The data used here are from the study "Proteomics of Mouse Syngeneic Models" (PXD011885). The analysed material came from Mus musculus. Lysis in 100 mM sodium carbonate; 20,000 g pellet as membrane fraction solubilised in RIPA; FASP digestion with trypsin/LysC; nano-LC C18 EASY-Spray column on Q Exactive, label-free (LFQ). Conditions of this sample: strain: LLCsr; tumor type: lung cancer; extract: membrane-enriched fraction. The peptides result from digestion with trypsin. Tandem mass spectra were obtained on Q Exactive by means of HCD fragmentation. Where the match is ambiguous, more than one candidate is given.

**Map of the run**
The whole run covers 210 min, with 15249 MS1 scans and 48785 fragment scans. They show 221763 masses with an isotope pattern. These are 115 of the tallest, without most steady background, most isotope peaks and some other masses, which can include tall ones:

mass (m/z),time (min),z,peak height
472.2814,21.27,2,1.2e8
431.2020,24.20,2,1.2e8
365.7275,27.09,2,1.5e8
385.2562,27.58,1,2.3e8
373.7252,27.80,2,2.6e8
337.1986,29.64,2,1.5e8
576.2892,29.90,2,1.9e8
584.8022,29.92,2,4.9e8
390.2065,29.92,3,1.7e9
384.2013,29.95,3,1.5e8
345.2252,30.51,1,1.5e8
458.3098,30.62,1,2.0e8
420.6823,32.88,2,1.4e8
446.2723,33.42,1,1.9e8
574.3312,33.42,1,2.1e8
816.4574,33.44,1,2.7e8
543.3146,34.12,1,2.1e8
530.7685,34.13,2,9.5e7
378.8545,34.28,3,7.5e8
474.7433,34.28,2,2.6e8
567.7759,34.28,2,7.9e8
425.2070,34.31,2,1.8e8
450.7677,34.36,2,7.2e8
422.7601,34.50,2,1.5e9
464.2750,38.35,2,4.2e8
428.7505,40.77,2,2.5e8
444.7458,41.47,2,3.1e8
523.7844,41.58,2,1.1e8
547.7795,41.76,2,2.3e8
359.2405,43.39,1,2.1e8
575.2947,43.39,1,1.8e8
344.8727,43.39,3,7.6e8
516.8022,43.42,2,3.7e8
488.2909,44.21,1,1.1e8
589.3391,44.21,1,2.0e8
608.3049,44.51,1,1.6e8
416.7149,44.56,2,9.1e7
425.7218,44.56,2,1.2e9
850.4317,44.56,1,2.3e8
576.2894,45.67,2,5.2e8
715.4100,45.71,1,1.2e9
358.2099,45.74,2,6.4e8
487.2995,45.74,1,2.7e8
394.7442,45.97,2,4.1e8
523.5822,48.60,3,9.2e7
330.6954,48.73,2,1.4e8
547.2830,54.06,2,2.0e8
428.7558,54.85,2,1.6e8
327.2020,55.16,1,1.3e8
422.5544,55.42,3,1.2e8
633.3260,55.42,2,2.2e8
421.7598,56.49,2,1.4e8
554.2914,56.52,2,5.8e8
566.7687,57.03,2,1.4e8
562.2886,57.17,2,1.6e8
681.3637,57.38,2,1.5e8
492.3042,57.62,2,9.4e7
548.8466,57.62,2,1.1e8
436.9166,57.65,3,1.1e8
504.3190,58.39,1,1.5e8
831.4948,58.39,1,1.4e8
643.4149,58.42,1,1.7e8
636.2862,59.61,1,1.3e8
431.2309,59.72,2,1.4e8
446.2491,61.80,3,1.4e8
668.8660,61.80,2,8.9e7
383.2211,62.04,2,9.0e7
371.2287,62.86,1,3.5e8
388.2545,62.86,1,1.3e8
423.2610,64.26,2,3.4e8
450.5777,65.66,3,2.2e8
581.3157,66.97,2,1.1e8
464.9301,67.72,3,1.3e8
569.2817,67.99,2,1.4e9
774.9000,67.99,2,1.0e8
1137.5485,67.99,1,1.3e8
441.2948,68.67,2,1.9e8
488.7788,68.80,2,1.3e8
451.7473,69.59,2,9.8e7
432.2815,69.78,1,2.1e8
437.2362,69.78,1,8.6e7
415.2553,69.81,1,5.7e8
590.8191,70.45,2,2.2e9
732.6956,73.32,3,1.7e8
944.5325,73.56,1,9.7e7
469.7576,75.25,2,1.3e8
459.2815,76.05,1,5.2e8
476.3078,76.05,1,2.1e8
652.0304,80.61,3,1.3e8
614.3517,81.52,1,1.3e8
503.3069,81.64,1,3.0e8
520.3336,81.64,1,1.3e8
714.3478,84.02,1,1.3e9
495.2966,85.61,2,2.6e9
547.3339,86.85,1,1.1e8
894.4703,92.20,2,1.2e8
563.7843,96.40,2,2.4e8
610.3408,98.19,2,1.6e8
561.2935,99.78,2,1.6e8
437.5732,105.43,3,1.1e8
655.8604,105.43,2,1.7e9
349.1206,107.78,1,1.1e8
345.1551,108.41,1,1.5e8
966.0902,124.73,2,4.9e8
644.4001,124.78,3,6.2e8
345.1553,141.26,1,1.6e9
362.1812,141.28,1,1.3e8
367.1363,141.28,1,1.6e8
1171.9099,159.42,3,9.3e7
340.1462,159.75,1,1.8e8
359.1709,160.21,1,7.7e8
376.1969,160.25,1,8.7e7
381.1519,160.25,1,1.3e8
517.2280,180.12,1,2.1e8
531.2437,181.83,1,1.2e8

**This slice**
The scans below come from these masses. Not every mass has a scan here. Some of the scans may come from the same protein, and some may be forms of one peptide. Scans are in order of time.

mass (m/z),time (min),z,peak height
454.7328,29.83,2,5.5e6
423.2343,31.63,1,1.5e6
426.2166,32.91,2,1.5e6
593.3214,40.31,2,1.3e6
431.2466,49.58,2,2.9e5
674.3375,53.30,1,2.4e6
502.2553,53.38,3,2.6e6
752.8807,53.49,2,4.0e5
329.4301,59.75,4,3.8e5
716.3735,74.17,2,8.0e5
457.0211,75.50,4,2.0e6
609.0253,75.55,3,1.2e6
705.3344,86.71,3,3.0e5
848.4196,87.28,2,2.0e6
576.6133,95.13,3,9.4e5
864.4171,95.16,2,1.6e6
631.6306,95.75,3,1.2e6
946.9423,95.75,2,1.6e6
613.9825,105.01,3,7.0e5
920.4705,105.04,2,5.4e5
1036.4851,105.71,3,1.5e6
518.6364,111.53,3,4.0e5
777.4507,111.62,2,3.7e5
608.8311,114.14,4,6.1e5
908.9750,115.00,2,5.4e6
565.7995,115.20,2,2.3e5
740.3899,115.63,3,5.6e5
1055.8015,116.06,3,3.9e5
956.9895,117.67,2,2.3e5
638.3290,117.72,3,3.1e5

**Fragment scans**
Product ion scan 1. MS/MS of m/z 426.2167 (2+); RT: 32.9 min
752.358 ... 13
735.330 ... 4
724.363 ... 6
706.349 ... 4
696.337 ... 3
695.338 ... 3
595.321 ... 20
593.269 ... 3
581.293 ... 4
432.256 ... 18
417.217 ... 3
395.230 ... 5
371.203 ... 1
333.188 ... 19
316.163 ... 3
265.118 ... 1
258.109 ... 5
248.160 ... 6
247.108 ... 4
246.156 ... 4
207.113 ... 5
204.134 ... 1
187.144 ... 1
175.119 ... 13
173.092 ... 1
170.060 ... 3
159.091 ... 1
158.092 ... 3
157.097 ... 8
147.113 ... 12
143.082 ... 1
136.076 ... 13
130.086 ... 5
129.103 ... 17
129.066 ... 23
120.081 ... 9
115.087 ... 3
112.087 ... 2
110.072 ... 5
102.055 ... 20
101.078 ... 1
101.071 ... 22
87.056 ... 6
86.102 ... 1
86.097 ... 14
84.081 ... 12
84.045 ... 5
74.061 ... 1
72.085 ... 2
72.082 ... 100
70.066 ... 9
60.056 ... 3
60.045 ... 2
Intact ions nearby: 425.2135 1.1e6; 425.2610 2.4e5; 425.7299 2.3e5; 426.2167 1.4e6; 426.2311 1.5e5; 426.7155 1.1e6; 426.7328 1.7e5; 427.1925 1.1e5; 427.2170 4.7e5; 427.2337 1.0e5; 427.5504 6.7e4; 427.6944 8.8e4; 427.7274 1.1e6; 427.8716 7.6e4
Ion assignments:
147.113: y1
248.160: y2
395.230: y3
581.293: y5
695.338: y6
752.358: y7
157.097: b2
130.086: y1-NH3
735.330: y7-NH3
129.103: a2
72.082: Imm-V
74.061: Imm-T
84.045: Imm-E-H2O
84.081: Imm-K-NH3
87.056: Imm-N
102.055: Imm-E
120.081: Imm-F
Likeliest peptide: VGNGEFTK
Confidence: 0.99
Competing matches: none found

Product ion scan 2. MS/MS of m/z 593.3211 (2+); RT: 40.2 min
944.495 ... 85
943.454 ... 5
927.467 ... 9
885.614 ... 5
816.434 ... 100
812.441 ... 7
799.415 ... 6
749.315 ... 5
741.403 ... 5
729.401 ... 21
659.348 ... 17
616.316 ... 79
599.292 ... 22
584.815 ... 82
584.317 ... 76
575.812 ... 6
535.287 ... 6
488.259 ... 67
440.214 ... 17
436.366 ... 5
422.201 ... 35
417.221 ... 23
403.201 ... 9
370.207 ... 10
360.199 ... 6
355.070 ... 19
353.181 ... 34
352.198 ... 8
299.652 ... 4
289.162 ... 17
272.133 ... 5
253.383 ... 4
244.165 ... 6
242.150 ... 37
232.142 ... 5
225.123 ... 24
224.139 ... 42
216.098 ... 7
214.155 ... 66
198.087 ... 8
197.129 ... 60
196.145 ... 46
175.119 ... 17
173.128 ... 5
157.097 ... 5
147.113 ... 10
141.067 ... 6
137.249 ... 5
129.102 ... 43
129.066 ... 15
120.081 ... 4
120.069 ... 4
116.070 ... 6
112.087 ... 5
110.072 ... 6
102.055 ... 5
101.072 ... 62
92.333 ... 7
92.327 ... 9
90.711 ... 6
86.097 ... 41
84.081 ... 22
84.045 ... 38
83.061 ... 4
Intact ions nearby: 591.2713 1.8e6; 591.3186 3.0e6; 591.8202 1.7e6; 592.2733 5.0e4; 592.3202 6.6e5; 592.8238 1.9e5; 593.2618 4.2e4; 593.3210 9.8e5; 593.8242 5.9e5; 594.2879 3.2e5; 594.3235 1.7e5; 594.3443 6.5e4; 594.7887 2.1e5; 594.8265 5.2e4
Ion assignments:
175.119: y1
289.162: y2
417.221: y3
488.259: y4
616.316: y5
729.401: y6
816.434: y7
944.495: y8
242.150: b2
370.207: b3
272.133: y2-NH3
599.292: y5-NH3
927.467: y8-NH3
224.139: b2-H2O
225.123: b2-NH3
352.198: b3-H2O
353.181: b3-NH3
440.214: b4-NH3
101.072: a1
214.155: a2
584.317: parent-H2O^2
198.087: int. QS-H2O
216.098: int. QS
84.045: Imm-Q-NH3
86.097: Imm-L/I
112.087: Imm-R-NH3
584.815: parent-H2O^2 M+1
Likeliest peptide: QLQSLQAQNR
Confidence: 0.99
Competing matches: none found

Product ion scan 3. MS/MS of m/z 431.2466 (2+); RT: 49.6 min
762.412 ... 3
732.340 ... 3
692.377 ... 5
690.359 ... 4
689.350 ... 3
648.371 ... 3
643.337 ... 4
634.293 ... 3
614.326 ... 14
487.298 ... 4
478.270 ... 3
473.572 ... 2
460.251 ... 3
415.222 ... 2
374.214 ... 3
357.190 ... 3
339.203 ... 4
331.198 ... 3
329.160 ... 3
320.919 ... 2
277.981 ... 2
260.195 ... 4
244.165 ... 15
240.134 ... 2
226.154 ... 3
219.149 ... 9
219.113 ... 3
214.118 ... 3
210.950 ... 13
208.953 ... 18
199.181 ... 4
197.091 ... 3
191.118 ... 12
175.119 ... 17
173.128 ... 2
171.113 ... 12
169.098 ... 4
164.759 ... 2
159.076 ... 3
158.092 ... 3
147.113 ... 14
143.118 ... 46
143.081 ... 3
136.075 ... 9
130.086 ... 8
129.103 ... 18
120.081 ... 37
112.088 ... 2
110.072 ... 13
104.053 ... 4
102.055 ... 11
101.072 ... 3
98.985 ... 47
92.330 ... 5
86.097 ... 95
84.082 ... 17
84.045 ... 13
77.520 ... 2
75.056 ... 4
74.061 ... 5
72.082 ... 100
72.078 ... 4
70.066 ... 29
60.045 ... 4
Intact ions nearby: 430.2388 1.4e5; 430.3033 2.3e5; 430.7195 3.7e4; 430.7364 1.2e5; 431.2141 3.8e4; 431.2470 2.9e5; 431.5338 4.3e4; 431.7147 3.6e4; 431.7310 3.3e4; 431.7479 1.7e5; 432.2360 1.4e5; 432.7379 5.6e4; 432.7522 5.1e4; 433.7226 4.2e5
Ion assignments:
147.113: y1
244.165: y2
331.198: y3
478.270: y4
648.371: y6
762.412: y7
214.118: b2
129.103: y1-H2O
130.086: y1-NH3
226.154: y2-H2O
460.251: y4-H2O
197.091: b2-NH3
60.045: Imm-S
70.066: Imm-P
72.082: Imm-V
84.082: Imm-K-NH3
120.081: Imm-F
Likeliest peptide: VNAVFSPK
Confidence: 0.99
Competing matches: none found

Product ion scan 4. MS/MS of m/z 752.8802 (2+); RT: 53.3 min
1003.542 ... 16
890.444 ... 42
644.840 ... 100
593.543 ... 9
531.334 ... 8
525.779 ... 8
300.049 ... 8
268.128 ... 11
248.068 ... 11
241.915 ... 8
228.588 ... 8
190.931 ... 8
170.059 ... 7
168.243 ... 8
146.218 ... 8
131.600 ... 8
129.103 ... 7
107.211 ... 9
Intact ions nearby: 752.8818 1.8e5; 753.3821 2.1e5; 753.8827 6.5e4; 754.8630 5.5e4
Ion assignments:
531.334: y4
890.444: y7
1003.542: y8
644.840: y11^2
129.103: y1-H2O
Likeliest peptide: TDPSTLTEEEVRK
Confidence: 0.90
Competing matches: none found

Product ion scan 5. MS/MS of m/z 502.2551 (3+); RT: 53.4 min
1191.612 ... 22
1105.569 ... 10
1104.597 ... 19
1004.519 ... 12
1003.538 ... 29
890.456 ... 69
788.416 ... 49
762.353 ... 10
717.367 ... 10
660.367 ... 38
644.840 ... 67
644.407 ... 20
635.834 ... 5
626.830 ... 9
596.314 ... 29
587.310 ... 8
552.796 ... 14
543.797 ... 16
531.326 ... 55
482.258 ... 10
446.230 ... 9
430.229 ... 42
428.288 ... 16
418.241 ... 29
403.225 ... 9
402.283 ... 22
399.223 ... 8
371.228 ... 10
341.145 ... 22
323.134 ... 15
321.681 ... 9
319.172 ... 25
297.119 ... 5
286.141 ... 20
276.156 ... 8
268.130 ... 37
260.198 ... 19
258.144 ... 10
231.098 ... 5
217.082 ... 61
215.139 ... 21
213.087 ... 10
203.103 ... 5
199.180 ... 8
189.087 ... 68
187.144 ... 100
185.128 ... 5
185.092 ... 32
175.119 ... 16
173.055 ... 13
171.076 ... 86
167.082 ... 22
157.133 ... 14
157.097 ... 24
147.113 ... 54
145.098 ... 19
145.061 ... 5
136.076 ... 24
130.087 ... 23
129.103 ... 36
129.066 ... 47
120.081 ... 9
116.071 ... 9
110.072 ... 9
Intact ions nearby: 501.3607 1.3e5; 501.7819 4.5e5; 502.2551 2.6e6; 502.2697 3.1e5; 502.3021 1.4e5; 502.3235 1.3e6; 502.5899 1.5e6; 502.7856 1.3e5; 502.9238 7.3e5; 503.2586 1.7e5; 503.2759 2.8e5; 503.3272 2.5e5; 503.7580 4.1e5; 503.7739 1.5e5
Same neutral mass as scan 4, at another charge and at about the same time. Recurring here: scan 4's y4, y7, y8 and y11^2.
Ion assignments:
147.113: y1
402.283: y3
531.326: y4
660.367: y5
890.456: y7
1003.538: y8
1104.597: y9
552.796: y9^2
1191.612: y10
596.314: y10^2
644.840: y11^2
430.229: y11^3
217.082: b2
129.103: y1-H2O
130.087: y1-NH3
321.681: y5-H2O^2
543.797: y9-H2O^2
587.310: y10-H2O^2
635.834: y11-H2O^2
189.087: a2
286.141: a3
157.097: int. PS-CO
167.082: int. PS-H2O
185.092: int. PS
187.144: int. TL-CO
203.103: int. TE-CO
213.087: int. DP
215.139: int. TL
231.098: int. TE
399.223: int. PSTL
Likeliest peptide: TDPSTLTEEEVRK
Confidence: 0.99
Competing matches: none found

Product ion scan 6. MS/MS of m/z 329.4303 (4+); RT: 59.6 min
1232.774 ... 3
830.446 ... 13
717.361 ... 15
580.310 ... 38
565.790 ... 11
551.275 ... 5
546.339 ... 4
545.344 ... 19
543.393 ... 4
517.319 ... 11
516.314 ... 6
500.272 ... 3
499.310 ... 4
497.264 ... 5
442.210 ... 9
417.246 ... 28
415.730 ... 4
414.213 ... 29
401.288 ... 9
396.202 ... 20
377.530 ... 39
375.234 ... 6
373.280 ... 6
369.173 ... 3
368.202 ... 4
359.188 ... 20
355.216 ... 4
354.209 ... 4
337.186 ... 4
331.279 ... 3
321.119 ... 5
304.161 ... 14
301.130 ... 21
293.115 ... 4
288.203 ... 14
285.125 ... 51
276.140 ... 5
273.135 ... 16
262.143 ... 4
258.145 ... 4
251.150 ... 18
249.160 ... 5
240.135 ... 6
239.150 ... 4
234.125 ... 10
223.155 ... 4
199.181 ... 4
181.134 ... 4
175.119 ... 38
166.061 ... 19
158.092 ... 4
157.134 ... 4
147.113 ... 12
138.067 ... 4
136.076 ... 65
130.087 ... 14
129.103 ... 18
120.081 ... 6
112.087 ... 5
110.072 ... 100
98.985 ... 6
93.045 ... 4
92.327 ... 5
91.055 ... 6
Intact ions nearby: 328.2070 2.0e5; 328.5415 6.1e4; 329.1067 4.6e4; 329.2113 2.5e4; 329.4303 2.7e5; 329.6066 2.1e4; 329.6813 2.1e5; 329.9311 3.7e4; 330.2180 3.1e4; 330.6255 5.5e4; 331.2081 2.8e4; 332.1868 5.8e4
Ion assignments:
175.119: y1
304.161: y2
417.246: y3
580.310: y4
717.361: y5
359.188: y5^2
830.446: y6
415.730: y6^2
497.264: y7^2
565.790: y8^2
377.530: y8^3
368.202: b6^2
158.092: y1-NH3
234.125: b4-H2O^2
157.134: a2
223.155: int. IH-CO
251.150: int. IH
273.135: int. HY-CO
301.130: int. HY
414.213: int. IHY
551.275: int. HYLH
110.072: Imm-H
112.087: Imm-R-NH3
136.076: Imm-Y
Likeliest peptide: AIHYLHYIER
Confidence: 0.99
Competing matches: none found

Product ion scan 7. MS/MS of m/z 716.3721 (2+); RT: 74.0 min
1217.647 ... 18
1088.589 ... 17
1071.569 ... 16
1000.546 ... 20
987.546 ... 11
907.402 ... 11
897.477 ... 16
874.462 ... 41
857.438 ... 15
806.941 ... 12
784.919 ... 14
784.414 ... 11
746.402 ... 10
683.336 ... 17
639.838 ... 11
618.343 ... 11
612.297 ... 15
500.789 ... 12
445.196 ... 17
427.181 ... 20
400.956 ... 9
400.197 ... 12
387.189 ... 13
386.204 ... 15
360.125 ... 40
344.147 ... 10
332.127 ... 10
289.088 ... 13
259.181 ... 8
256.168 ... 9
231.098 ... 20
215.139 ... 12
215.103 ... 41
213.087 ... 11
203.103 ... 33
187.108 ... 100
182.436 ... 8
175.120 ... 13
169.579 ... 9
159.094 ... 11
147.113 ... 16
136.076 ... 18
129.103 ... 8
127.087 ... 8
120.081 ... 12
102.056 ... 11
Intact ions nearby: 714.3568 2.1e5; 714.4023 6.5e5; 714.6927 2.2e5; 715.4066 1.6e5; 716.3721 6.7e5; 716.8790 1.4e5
Ion assignments:
147.113: y1
618.343: y5
746.402: y6
874.462: y7
987.546: y8
1088.589: y9
1217.647: y10
215.103: b2
344.147: b3
445.196: b4
129.103: y1-H2O
386.204: y3-H2O
387.189: y3-NH3
857.438: y7-NH3
1071.569: y9-NH3
427.181: b4-H2O
187.108: a2
203.103: int. ET-CO
213.087: int. ET-H2O
215.139: int. TL
231.098: int. ET
102.056: Imm-E
Likeliest peptide: DVETLQQTIQEK
Confidence: 0.99
Competing matches: none found

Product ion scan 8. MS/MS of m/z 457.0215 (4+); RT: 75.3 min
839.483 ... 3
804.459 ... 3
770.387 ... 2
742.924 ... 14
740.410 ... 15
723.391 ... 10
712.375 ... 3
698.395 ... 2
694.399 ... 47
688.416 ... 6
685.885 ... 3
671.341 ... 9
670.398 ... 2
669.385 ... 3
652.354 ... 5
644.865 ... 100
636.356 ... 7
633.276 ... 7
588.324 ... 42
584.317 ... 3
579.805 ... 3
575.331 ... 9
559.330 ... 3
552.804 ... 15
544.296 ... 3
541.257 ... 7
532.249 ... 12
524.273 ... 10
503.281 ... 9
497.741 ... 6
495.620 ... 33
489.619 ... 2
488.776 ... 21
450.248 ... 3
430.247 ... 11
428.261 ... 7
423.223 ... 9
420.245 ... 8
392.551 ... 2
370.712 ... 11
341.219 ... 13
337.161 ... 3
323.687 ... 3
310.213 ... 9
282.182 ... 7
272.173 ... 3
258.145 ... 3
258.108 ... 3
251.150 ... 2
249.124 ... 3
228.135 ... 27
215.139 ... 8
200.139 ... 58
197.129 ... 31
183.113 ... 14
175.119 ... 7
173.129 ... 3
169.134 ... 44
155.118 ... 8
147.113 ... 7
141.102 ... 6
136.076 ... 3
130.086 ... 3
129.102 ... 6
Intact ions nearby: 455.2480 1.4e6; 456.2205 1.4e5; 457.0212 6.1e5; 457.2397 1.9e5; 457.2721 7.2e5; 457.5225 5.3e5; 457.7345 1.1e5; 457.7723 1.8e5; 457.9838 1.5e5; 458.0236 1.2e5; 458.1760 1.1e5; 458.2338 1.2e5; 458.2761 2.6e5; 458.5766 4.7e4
Ion assignments:
175.119: y1
272.173: y2
669.385: y6
740.410: y7
370.712: y7^2
839.483: y8
420.245: y8^2
488.776: y9^2
552.804: y10^2
588.324: y11^2
392.551: y11^3
644.865: y12^2
430.247: y12^3
694.399: y13^2
742.924: y14^2
495.620: y14^3
228.135: b2
341.219: b3
652.354: y6-NH3
723.391: y7-NH3
544.296: y10-NH3^2
579.805: y11-NH3^2
636.356: y12-NH3^2
685.885: y13-NH3^2
200.139: a2
169.134: int. PV-CO
197.129: int. PV
310.213: int. LPV
337.161: int. AQH
450.248: int. LAQH
Likeliest peptide: NLLPVLAQHVAGPSRPR
Confidence: 0.99
Competing matches: none found

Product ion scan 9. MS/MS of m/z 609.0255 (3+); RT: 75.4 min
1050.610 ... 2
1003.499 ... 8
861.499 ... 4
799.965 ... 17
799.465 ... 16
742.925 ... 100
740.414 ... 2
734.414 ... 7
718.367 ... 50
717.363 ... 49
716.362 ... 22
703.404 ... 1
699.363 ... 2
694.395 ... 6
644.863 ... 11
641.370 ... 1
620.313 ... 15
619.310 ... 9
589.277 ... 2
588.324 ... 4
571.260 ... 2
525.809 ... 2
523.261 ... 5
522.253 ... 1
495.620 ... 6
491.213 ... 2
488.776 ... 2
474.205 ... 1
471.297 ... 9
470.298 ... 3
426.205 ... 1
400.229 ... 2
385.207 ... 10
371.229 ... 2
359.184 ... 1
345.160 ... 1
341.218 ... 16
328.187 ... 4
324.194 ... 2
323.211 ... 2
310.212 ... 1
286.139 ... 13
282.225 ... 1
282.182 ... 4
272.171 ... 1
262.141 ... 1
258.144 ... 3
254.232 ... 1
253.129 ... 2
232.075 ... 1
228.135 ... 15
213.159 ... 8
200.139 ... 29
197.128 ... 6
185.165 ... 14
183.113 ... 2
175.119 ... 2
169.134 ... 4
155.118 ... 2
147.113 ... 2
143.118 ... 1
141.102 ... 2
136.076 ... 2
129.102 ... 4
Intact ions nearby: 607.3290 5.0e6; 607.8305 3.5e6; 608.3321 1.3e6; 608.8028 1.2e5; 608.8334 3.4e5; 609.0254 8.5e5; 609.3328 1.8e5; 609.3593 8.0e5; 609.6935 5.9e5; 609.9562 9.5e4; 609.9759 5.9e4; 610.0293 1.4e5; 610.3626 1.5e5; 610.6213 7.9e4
The same neutral mass as scan 8, at another charge and at about the same time. Shared peaks include that scan's y2, y7, y9^2, y11^2, y12^2, y13^2, y14^2 and y14^3.
Ion assignments:
175.119: y1
272.171: y2
740.414: y7
488.776: y9^2
588.324: y11^2
644.863: y12^2
694.395: y13^2
742.925: y14^2
495.620: y14^3
799.465: y15^2
228.135: b2
341.218: b3
734.414: y14-NH3^2
323.211: b3-H2O
324.194: b3-NH3
200.139: a2
169.134: int. PV-CO
185.165: int. VL-CO
197.128: int. PV
213.159: int. VL
310.212: int. LPV
799.965: y15^2 M+1
Likeliest peptide: NLLPVLAQHVAGPSRPR
Confidence: 0.99
Competing matches: none found

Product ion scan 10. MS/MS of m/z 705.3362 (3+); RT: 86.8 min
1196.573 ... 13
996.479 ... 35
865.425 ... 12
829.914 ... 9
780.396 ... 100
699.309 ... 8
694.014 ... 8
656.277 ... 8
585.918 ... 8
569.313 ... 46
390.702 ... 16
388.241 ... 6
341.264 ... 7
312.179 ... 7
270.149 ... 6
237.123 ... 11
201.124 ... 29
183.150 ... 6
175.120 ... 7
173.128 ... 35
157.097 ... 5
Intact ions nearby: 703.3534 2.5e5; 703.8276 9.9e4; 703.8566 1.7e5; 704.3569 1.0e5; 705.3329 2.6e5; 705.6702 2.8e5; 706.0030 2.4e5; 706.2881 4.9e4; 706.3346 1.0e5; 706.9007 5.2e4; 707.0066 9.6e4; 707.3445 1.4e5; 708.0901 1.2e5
Ion assignments:
175.120: y1
312.179: y2
780.396: y6
390.702: y6^2
996.479: y8
1196.573: y10
201.124: b2
173.128: a2
Likeliest peptide: VTMEC(cam)SPLTVTDPIEEHR
Confidence: 0.90
Competing matches: none found

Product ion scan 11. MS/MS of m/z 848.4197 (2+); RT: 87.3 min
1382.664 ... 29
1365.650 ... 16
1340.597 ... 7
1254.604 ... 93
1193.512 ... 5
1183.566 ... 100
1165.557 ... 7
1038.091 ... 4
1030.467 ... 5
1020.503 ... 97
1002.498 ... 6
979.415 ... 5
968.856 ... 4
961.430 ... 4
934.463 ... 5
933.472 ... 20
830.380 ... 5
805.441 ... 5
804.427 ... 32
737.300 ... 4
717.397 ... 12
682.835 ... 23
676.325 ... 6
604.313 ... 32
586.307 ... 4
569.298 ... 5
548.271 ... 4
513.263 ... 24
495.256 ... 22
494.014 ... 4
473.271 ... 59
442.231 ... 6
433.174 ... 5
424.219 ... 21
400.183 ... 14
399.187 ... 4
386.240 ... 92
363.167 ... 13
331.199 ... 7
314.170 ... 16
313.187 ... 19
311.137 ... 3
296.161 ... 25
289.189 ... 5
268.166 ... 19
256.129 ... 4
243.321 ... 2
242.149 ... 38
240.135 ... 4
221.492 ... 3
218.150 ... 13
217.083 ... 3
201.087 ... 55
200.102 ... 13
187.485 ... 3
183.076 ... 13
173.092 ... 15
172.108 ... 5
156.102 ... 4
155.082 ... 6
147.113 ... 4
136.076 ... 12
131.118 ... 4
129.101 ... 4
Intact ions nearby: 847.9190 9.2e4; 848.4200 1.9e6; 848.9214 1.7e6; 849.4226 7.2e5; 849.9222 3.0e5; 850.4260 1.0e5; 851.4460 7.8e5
Ion assignments:
147.113: y1
218.150: y2
289.189: y3
386.240: y4
473.271: y5
604.313: y6
717.397: y7
804.427: y8
933.472: y9
1020.503: y10
1183.566: y11
1254.604: y12
1382.664: y13
201.087: b2
314.170: b3
442.231: b4
513.263: b5
676.325: b6
129.101: y1-H2O
586.307: y6-H2O
1002.498: y10-H2O
1165.557: y11-H2O
682.835: y13-H2O^2
183.076: b2-H2O
296.161: b3-H2O
424.219: b4-H2O
495.256: b5-H2O
961.430: b9-H2O
173.092: a2
172.108: int. QA-CO
200.102: int. QA
217.083: int. SE
240.135: int. PAA
242.149: int. IQ
256.129: int. SPA
313.187: int. AIQ
363.167: int. QAY
136.076: Imm-Y
Likeliest peptide: EAIQAYSESLMSPAAK
Confidence: 0.99
Competing matches: none found

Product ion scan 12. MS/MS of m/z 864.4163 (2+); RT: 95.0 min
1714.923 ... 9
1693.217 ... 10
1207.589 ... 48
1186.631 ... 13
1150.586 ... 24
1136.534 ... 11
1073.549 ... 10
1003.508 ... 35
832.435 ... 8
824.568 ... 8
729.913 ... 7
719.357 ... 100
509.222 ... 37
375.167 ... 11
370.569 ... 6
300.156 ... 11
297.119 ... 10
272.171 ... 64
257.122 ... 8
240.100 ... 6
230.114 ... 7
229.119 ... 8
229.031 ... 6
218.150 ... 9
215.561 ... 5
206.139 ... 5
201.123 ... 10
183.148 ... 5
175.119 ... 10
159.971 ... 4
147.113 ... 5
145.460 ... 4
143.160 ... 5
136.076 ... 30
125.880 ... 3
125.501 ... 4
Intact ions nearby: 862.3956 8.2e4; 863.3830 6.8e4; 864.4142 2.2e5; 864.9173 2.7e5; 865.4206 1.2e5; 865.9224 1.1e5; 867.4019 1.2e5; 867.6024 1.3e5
Ion assignments:
147.113: y1
218.150: y2
509.222: y4
719.357: y6
832.435: y7
1003.508: y9
1150.586: y10
1207.589: y11
201.123: y2-NH3
375.167: b3-H2O
230.114: int. TQ
136.076: Imm-Y
Likeliest peptide: YTQQGFGNLPIC(cam)MAK
Confidence: 0.99
Competing matches: none found

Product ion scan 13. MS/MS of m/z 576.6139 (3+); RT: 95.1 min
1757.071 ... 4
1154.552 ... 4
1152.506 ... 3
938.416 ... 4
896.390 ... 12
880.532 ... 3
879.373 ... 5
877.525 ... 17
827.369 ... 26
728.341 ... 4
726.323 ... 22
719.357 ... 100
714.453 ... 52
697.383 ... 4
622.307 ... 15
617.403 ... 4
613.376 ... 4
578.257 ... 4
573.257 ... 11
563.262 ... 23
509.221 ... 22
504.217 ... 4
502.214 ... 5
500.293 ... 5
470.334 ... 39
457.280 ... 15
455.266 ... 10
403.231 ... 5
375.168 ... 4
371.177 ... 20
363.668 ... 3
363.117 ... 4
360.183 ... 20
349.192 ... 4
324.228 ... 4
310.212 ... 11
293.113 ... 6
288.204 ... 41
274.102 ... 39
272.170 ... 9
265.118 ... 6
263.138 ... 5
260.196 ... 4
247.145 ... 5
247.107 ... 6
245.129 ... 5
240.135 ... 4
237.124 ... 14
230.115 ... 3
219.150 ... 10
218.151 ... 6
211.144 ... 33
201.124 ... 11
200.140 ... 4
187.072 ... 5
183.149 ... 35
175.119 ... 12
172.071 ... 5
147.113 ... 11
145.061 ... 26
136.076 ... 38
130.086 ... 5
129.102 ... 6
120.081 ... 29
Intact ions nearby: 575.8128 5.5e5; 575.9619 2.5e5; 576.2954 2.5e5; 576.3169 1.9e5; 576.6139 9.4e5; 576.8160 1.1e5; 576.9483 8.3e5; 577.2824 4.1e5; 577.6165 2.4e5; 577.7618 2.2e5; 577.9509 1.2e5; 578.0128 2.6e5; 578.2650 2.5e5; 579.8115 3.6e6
Same neutral mass as scan 12, at another charge and at about the same time. The peaks in common include scan 12's y1, y2, y4 and y6.
Ion assignments:
147.113: y1
218.151: y2
349.192: y3
509.221: y4
622.307: y5
719.357: y6
360.183: y6^2
265.118: b2
578.257: b5
896.390: b8
129.102: y1-H2O
130.086: y1-NH3
200.140: y2-H2O
201.124: y2-NH3
247.107: b2-H2O
375.168: b3-H2O
879.373: b8-NH3
237.124: a2
324.228: int. LPI
363.117: int. C(cam)MA
371.177: int. PIC(cam)
502.214: int. PIC(cam)M
120.081: Imm-F
136.076: Imm-Y
Likeliest peptide: YTQQGFGNLPIC(cam)MAK
Confidence: 0.99
Competing matches: none found

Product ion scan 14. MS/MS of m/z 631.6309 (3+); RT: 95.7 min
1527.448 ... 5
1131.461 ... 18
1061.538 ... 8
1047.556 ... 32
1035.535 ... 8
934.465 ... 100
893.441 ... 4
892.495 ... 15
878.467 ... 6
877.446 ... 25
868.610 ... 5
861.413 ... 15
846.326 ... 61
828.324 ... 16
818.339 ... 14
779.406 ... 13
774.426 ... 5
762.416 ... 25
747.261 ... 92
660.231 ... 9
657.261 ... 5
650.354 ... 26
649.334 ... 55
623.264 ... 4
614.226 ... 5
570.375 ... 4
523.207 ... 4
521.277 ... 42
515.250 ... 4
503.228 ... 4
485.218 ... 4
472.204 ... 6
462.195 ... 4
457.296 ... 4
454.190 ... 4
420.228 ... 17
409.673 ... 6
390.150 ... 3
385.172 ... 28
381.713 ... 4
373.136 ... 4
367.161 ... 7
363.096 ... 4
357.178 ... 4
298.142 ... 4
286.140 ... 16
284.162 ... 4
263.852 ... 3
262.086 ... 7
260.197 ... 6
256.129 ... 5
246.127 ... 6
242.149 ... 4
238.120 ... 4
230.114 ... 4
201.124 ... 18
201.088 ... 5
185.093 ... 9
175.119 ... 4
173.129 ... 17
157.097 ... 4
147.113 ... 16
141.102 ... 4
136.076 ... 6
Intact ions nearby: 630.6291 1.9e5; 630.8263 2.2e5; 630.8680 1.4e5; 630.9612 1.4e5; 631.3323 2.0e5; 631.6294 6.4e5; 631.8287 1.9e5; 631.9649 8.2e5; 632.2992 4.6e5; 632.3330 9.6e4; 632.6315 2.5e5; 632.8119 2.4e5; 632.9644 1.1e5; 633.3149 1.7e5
Ion assignments:
147.113: y1
260.197: y2
420.228: y3
521.277: y4
649.334: y5
762.416: y6
381.713: y6^2
877.446: y7
934.465: y8
1047.556: y9
185.093: b2
256.129: b3
385.172: b4
472.204: b5
747.261: b7
846.326: b8
1131.461: b11
238.120: b3-H2O
367.161: b4-H2O
454.190: b5-H2O
614.226: b6-H2O
828.324: b8-H2O
157.097: a2
357.178: a4
818.339: a8
201.088: int. AE
230.114: int. QT
242.149: int. IQ
262.086: int. TC(cam)
286.140: int. LGD
298.142: int. PAE
363.096: int. SC(cam)D
503.228: int. IQTC(cam)
660.231: int. PAESC(cam)D
Likeliest peptide: SPAESC(cam)DVLGDIQTC(cam)IK
Confidence: 0.99
Competing matches: none found

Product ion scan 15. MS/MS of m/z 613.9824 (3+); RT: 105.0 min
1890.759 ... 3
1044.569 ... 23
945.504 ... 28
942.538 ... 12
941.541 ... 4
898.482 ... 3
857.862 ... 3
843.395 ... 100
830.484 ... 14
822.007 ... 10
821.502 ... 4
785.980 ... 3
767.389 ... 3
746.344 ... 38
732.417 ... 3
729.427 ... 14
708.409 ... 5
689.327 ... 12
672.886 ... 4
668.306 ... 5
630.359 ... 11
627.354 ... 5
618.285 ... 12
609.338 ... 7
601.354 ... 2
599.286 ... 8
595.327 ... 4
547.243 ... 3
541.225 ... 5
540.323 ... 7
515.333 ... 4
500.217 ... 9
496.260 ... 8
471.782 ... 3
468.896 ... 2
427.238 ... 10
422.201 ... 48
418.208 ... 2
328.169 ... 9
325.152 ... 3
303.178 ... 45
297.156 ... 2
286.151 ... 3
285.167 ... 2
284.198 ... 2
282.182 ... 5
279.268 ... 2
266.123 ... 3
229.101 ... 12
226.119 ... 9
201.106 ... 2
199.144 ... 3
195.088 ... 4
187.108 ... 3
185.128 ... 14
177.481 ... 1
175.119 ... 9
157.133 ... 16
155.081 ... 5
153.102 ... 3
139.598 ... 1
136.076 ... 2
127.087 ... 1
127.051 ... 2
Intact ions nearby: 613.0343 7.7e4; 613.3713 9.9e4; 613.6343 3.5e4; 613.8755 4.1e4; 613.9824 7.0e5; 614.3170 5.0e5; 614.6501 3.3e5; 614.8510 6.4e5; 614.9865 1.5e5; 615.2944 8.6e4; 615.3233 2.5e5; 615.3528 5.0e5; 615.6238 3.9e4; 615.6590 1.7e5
Ion assignments:
175.119: y1
303.178: y2
418.208: y3
547.243: y4
618.285: y5
689.327: y6
746.344: y7
843.395: y8
422.201: y8^2
500.217: b5
599.286: b6
285.167: y2-H2O
286.151: y2-NH3
127.087: int. PG-CO
155.081: int. PG
187.108: int. SV
199.144: int. VV
201.106: int. PM-CO
226.119: int. PGA
229.101: int. PM
297.156: int. PGAA
328.169: int. PMV
427.238: int. PMVV
540.323: int. PMVVL
541.225: int. PGAAED
627.354: int. PMVVLS
Likeliest peptide: GDPMVVLSVVPGAAEDQR
Confidence: 0.98
Competing matches: none found
Looks chimeric with: AIVDTVDNLLR (2+, m/z 614.85): b2 185.128, b3 284.198, y4 515.333, y5 630.359, y6 729.427, y8 945.504, y9 1044.569

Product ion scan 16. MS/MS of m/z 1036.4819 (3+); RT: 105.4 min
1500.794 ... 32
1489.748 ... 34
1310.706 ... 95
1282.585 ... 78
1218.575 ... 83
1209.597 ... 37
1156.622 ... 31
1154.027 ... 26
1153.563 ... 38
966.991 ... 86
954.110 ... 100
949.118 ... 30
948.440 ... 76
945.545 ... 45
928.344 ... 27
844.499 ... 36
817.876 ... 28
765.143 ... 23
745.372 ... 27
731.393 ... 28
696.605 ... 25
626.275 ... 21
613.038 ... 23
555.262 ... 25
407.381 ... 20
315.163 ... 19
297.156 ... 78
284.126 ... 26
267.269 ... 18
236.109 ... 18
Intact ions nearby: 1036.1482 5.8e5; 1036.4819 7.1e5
Ion assignments: none
Likeliest peptide: unidentified

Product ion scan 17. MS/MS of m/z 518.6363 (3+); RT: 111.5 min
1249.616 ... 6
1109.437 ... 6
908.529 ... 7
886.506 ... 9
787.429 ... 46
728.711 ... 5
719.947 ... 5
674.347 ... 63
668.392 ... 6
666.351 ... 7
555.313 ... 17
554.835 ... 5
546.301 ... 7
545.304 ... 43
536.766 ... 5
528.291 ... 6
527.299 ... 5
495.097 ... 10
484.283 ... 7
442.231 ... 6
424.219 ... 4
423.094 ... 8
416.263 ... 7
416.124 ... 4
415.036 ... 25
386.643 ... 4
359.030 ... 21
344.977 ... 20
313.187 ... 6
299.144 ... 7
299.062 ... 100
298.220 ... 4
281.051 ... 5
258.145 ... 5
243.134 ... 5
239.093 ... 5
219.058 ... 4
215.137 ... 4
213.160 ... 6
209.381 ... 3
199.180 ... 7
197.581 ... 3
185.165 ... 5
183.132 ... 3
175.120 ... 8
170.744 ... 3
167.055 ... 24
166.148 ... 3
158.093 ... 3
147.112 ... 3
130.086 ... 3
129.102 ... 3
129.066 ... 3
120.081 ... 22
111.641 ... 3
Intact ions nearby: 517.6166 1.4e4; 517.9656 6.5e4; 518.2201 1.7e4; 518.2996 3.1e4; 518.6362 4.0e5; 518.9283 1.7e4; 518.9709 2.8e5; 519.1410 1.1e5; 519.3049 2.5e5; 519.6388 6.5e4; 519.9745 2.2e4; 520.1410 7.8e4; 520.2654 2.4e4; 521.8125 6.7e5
Ion assignments:
175.120: y1
416.263: y3
545.304: y4
674.347: y5
787.429: y6
886.506: y7
484.283: b4
555.313: b5
668.392: b6
158.093: y1-NH3
527.299: y4-H2O
199.180: a2
313.187: int. QAL
442.231: int. LEQA
Likeliest peptide: LLEQALVIEEQLR
Confidence: 0.99
Competing matches: none found

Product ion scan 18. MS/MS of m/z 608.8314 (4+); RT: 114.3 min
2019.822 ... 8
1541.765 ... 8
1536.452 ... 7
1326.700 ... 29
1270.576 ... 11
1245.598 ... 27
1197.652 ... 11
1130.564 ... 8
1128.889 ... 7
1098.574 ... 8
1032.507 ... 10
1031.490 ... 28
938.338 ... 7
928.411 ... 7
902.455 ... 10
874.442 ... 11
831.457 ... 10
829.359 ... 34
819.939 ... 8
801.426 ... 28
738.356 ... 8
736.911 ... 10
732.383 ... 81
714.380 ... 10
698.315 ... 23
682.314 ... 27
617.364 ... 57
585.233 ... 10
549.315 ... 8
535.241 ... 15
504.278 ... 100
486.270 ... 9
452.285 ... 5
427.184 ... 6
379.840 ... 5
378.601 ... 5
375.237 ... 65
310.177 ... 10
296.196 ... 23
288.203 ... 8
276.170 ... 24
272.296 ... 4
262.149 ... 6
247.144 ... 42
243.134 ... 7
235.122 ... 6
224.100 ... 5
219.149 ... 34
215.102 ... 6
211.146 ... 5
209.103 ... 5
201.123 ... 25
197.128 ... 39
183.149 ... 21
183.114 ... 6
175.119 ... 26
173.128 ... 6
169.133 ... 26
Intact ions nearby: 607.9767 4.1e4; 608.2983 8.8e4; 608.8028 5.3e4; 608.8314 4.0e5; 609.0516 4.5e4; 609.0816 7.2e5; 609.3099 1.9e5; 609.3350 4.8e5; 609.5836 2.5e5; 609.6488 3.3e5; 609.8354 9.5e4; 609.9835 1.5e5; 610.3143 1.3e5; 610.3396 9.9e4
Ion assignments:
175.119: y1
288.203: y2
375.237: y3
504.278: y4
617.364: y5
732.383: y6
831.457: y7
276.170: b2
736.911: b13^2
801.426: b14^2
486.270: y4-H2O
714.380: y6-H2O
1098.574: y10-H2O
1326.700: y12-H2O
874.442: y15-NH3^2
169.133: int. PV-CO
173.128: int. SI-CO
183.114: int. SI-H2O
197.128: int. PV
201.123: int. SI
215.102: int. VD
243.134: int. LE
296.196: int. PVV
Likeliest peptide: FKPVVPWPHVEGVEVDLESIR
Confidence: 0.90
Competing matches: none found

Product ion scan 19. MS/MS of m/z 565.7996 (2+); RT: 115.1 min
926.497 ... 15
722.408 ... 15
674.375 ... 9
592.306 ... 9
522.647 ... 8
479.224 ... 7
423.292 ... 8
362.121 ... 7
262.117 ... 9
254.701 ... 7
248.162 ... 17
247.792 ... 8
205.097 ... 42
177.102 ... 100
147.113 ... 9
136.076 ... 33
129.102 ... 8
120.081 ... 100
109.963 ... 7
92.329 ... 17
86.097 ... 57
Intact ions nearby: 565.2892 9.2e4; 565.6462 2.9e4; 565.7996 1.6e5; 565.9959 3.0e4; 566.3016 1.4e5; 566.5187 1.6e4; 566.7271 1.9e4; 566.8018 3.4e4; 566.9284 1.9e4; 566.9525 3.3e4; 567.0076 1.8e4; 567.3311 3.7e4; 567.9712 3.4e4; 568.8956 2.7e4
Ion assignments:
147.113: y1
248.162: y2
722.408: y6
926.497: y8
205.097: b2
262.117: b3
129.102: y1-H2O
177.102: a2
86.097: Imm-L/I
120.081: Imm-F
Likeliest peptide: GFGFVDFITK
Confidence: 0.99
Competing matches: none found

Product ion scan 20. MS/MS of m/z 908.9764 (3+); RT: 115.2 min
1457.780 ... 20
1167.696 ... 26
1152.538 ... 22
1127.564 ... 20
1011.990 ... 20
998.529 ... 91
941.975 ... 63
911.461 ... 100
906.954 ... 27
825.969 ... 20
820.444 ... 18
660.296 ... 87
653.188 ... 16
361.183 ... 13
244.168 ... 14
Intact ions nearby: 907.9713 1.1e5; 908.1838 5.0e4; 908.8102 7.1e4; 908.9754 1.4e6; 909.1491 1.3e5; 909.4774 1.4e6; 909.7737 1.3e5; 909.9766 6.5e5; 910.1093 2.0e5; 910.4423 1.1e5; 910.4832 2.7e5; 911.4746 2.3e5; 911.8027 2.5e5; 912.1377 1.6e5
Ion assignments: none
Likeliest peptide: unidentified

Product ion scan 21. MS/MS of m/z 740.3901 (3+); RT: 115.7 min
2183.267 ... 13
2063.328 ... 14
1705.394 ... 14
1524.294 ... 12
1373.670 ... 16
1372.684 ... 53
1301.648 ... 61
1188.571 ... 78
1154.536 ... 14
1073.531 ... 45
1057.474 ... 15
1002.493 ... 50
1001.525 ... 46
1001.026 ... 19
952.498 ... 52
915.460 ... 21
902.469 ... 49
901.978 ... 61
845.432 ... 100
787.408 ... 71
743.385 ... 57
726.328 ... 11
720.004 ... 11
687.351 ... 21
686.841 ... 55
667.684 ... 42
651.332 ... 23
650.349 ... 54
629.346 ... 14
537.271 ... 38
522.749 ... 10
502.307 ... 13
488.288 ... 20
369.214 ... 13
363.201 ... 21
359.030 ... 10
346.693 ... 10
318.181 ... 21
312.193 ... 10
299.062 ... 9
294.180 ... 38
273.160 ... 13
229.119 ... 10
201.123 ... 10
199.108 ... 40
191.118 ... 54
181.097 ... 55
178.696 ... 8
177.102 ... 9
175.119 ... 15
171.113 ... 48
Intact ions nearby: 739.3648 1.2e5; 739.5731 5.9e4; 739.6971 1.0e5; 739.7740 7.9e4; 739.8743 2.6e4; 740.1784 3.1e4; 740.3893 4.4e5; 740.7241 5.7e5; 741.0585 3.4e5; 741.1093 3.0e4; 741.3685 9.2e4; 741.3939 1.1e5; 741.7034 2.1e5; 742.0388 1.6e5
Ion assignments:
175.119: y1
363.201: y3
650.349: y6
787.408: y7
915.460: y8
1002.493: y9
1073.531: y10
537.271: y10^2
1188.571: y11
1301.648: y12
651.332: y12^2
1372.684: y13
686.841: y13^2
743.385: y14^2
845.432: y16^2
901.978: y17^2
952.498: y18^2
1001.026: y19^2
667.684: y19^3
273.160: y5-H2O^2
191.118: a2
171.113: int. LG
181.097: int. PT-H2O
199.108: int. PT
201.123: int. SL
229.119: int. LD
294.180: int. PTL-H2O
312.193: int. PTL
318.181: int. LGF
369.214: int. PTLG
1001.525: y19^2 M+1
Likeliest peptide: AFPTLGFLALDASQHSSLSTR
Confidence: 0.99
Competing matches: none found

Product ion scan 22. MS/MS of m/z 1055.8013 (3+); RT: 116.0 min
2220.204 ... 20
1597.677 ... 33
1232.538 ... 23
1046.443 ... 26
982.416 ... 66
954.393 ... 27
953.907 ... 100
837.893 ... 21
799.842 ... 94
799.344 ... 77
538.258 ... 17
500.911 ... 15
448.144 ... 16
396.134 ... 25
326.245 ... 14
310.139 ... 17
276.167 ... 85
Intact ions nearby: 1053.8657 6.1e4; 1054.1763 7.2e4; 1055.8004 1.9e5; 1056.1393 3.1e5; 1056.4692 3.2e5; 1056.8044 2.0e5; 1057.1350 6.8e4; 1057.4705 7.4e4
Ion assignments:
276.167: y2
538.258: y4
1046.443: y8
1597.677: y14
799.344: y14^2
953.907: y17^2
982.416: y18^2
310.139: int. PPD
799.842: y14^2 M+1
Likeliest peptide: GWSGNTWGGVSIGPPDPGPNGETYEDFDTR
Confidence: 0.60
Competing matches: none found

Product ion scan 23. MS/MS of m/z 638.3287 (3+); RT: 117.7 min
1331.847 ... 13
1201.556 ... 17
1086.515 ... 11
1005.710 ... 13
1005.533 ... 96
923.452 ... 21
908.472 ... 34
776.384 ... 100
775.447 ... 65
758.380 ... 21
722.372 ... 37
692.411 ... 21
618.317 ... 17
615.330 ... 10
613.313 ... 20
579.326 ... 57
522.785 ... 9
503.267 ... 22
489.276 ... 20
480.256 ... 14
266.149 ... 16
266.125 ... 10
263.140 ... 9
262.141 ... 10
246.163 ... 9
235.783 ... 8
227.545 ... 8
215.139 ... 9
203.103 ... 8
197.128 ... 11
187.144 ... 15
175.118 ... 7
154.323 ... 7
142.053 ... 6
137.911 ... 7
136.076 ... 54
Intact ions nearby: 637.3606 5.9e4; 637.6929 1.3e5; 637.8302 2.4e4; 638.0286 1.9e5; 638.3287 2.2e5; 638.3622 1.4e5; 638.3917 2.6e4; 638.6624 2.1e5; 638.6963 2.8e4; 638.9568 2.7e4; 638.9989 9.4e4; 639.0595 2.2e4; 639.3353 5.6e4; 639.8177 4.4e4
Ion assignments:
175.118: y1
489.276: y4
618.317: y5
776.384: y7
923.452: y8
1086.515: y9
1201.556: y10
215.139: b2
758.380: y7-H2O
197.128: b2-H2O
187.144: a2
613.313: int. PTSVLD
136.076: Imm-Y
Likeliest peptide: LTPTSVLDYFGTESVQR
Confidence: 0.99
Competing matches: none found
Looks chimeric with: HQTLVLTLPSVAFLEDK (3+, m/z 637.69): y2 262.141, b2 266.125, b4 480.256, b5 579.326, y6 722.372, y8 908.472

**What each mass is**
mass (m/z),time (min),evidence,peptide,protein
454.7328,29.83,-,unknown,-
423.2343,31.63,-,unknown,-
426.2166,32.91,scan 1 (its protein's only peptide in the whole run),VGNGEFTK,Sc5d (rests on one peptide)
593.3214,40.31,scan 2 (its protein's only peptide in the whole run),QLQSLQAQNR,Clec1a (rests on one peptide)
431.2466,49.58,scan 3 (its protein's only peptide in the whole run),VNAVFSPK,Mdfic (rests on one peptide)
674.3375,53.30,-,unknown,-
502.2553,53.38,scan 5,TDPSTLTEEEVRK,Mthfd1l
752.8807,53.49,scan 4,TDPSTLTEEEVRK,Mthfd1l
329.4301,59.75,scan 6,AIHYLHYIER,Mrps5
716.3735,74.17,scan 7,DVETLQQTIQEK,Golgb1
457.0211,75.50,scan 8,NLLPVLAQHVAGPSRPR,Mybbp1a
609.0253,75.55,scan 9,NLLPVLAQHVAGPSRPR,Mybbp1a
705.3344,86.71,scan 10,VTMEC(cam)SPLTVTDPIEEHR,Kif2c
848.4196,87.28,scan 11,EAIQAYSESLMSPAAK,Scarb1
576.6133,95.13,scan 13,YTQQGFGNLPIC(cam)MAK,Mthfd1l
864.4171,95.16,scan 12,YTQQGFGNLPIC(cam)MAK,Mthfd1l
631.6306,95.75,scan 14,SPAESC(cam)DVLGDIQTC(cam)IK,Mybbp1a
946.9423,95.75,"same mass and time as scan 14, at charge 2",SPAESC(cam)DVLGDIQTC(cam)IK,Mybbp1a
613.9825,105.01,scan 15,GDPMVVLSVVPGAAEDQR,Txndc15
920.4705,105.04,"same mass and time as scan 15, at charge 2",GDPMVVLSVVPGAAEDQR,Txndc15
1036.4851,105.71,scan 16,unknown,-
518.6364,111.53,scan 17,LLEQALVIEEQLR,Chd4 (or a close relative)
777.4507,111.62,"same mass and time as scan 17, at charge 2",LLEQALVIEEQLR,Chd4 (or a close relative)
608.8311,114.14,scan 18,FKPVVPWPHVEGVEVDLESIR,Galnt7
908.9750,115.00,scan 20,unknown,-
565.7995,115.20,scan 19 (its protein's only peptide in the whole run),GFGFVDFITK,Rbm19 (rests on one peptide)
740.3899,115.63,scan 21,AFPTLGFLALDASQHSSLSTR,Txndc15
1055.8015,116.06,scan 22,GWSGNTWGGVSIGPPDPGPNGETYEDFDTR (uncertain),"Mrps5, if the peptide is right"
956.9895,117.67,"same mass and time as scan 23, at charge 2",LTPTSVLDYFGTESVQR,Rfc1
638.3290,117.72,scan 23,LTPTSVLDYFGTESVQR,Rfc1

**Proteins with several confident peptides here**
- Scans 4, 5, 12 and 13: 2 peptides of Monofunctional C1-tetrahydrofolate synthase, mitochondrial (Mthfd1l, Q3V3R1). These scans cover residues 547-559 and 894-908 of its 977 residues.
- Scans 8, 9 and 14: 2 peptides of Myb-binding protein 1A (Mybbp1a, Q7TPV4). These scans cover residues 607-623 and 1006-1022 of its 1344 residues.
- Scans 15 and 21: 2 peptides of Thioredoxin domain-containing protein 15 (Txndc15, Q6P6J9). These scans cover residues 74-91 and 220-240 of its 344 residues.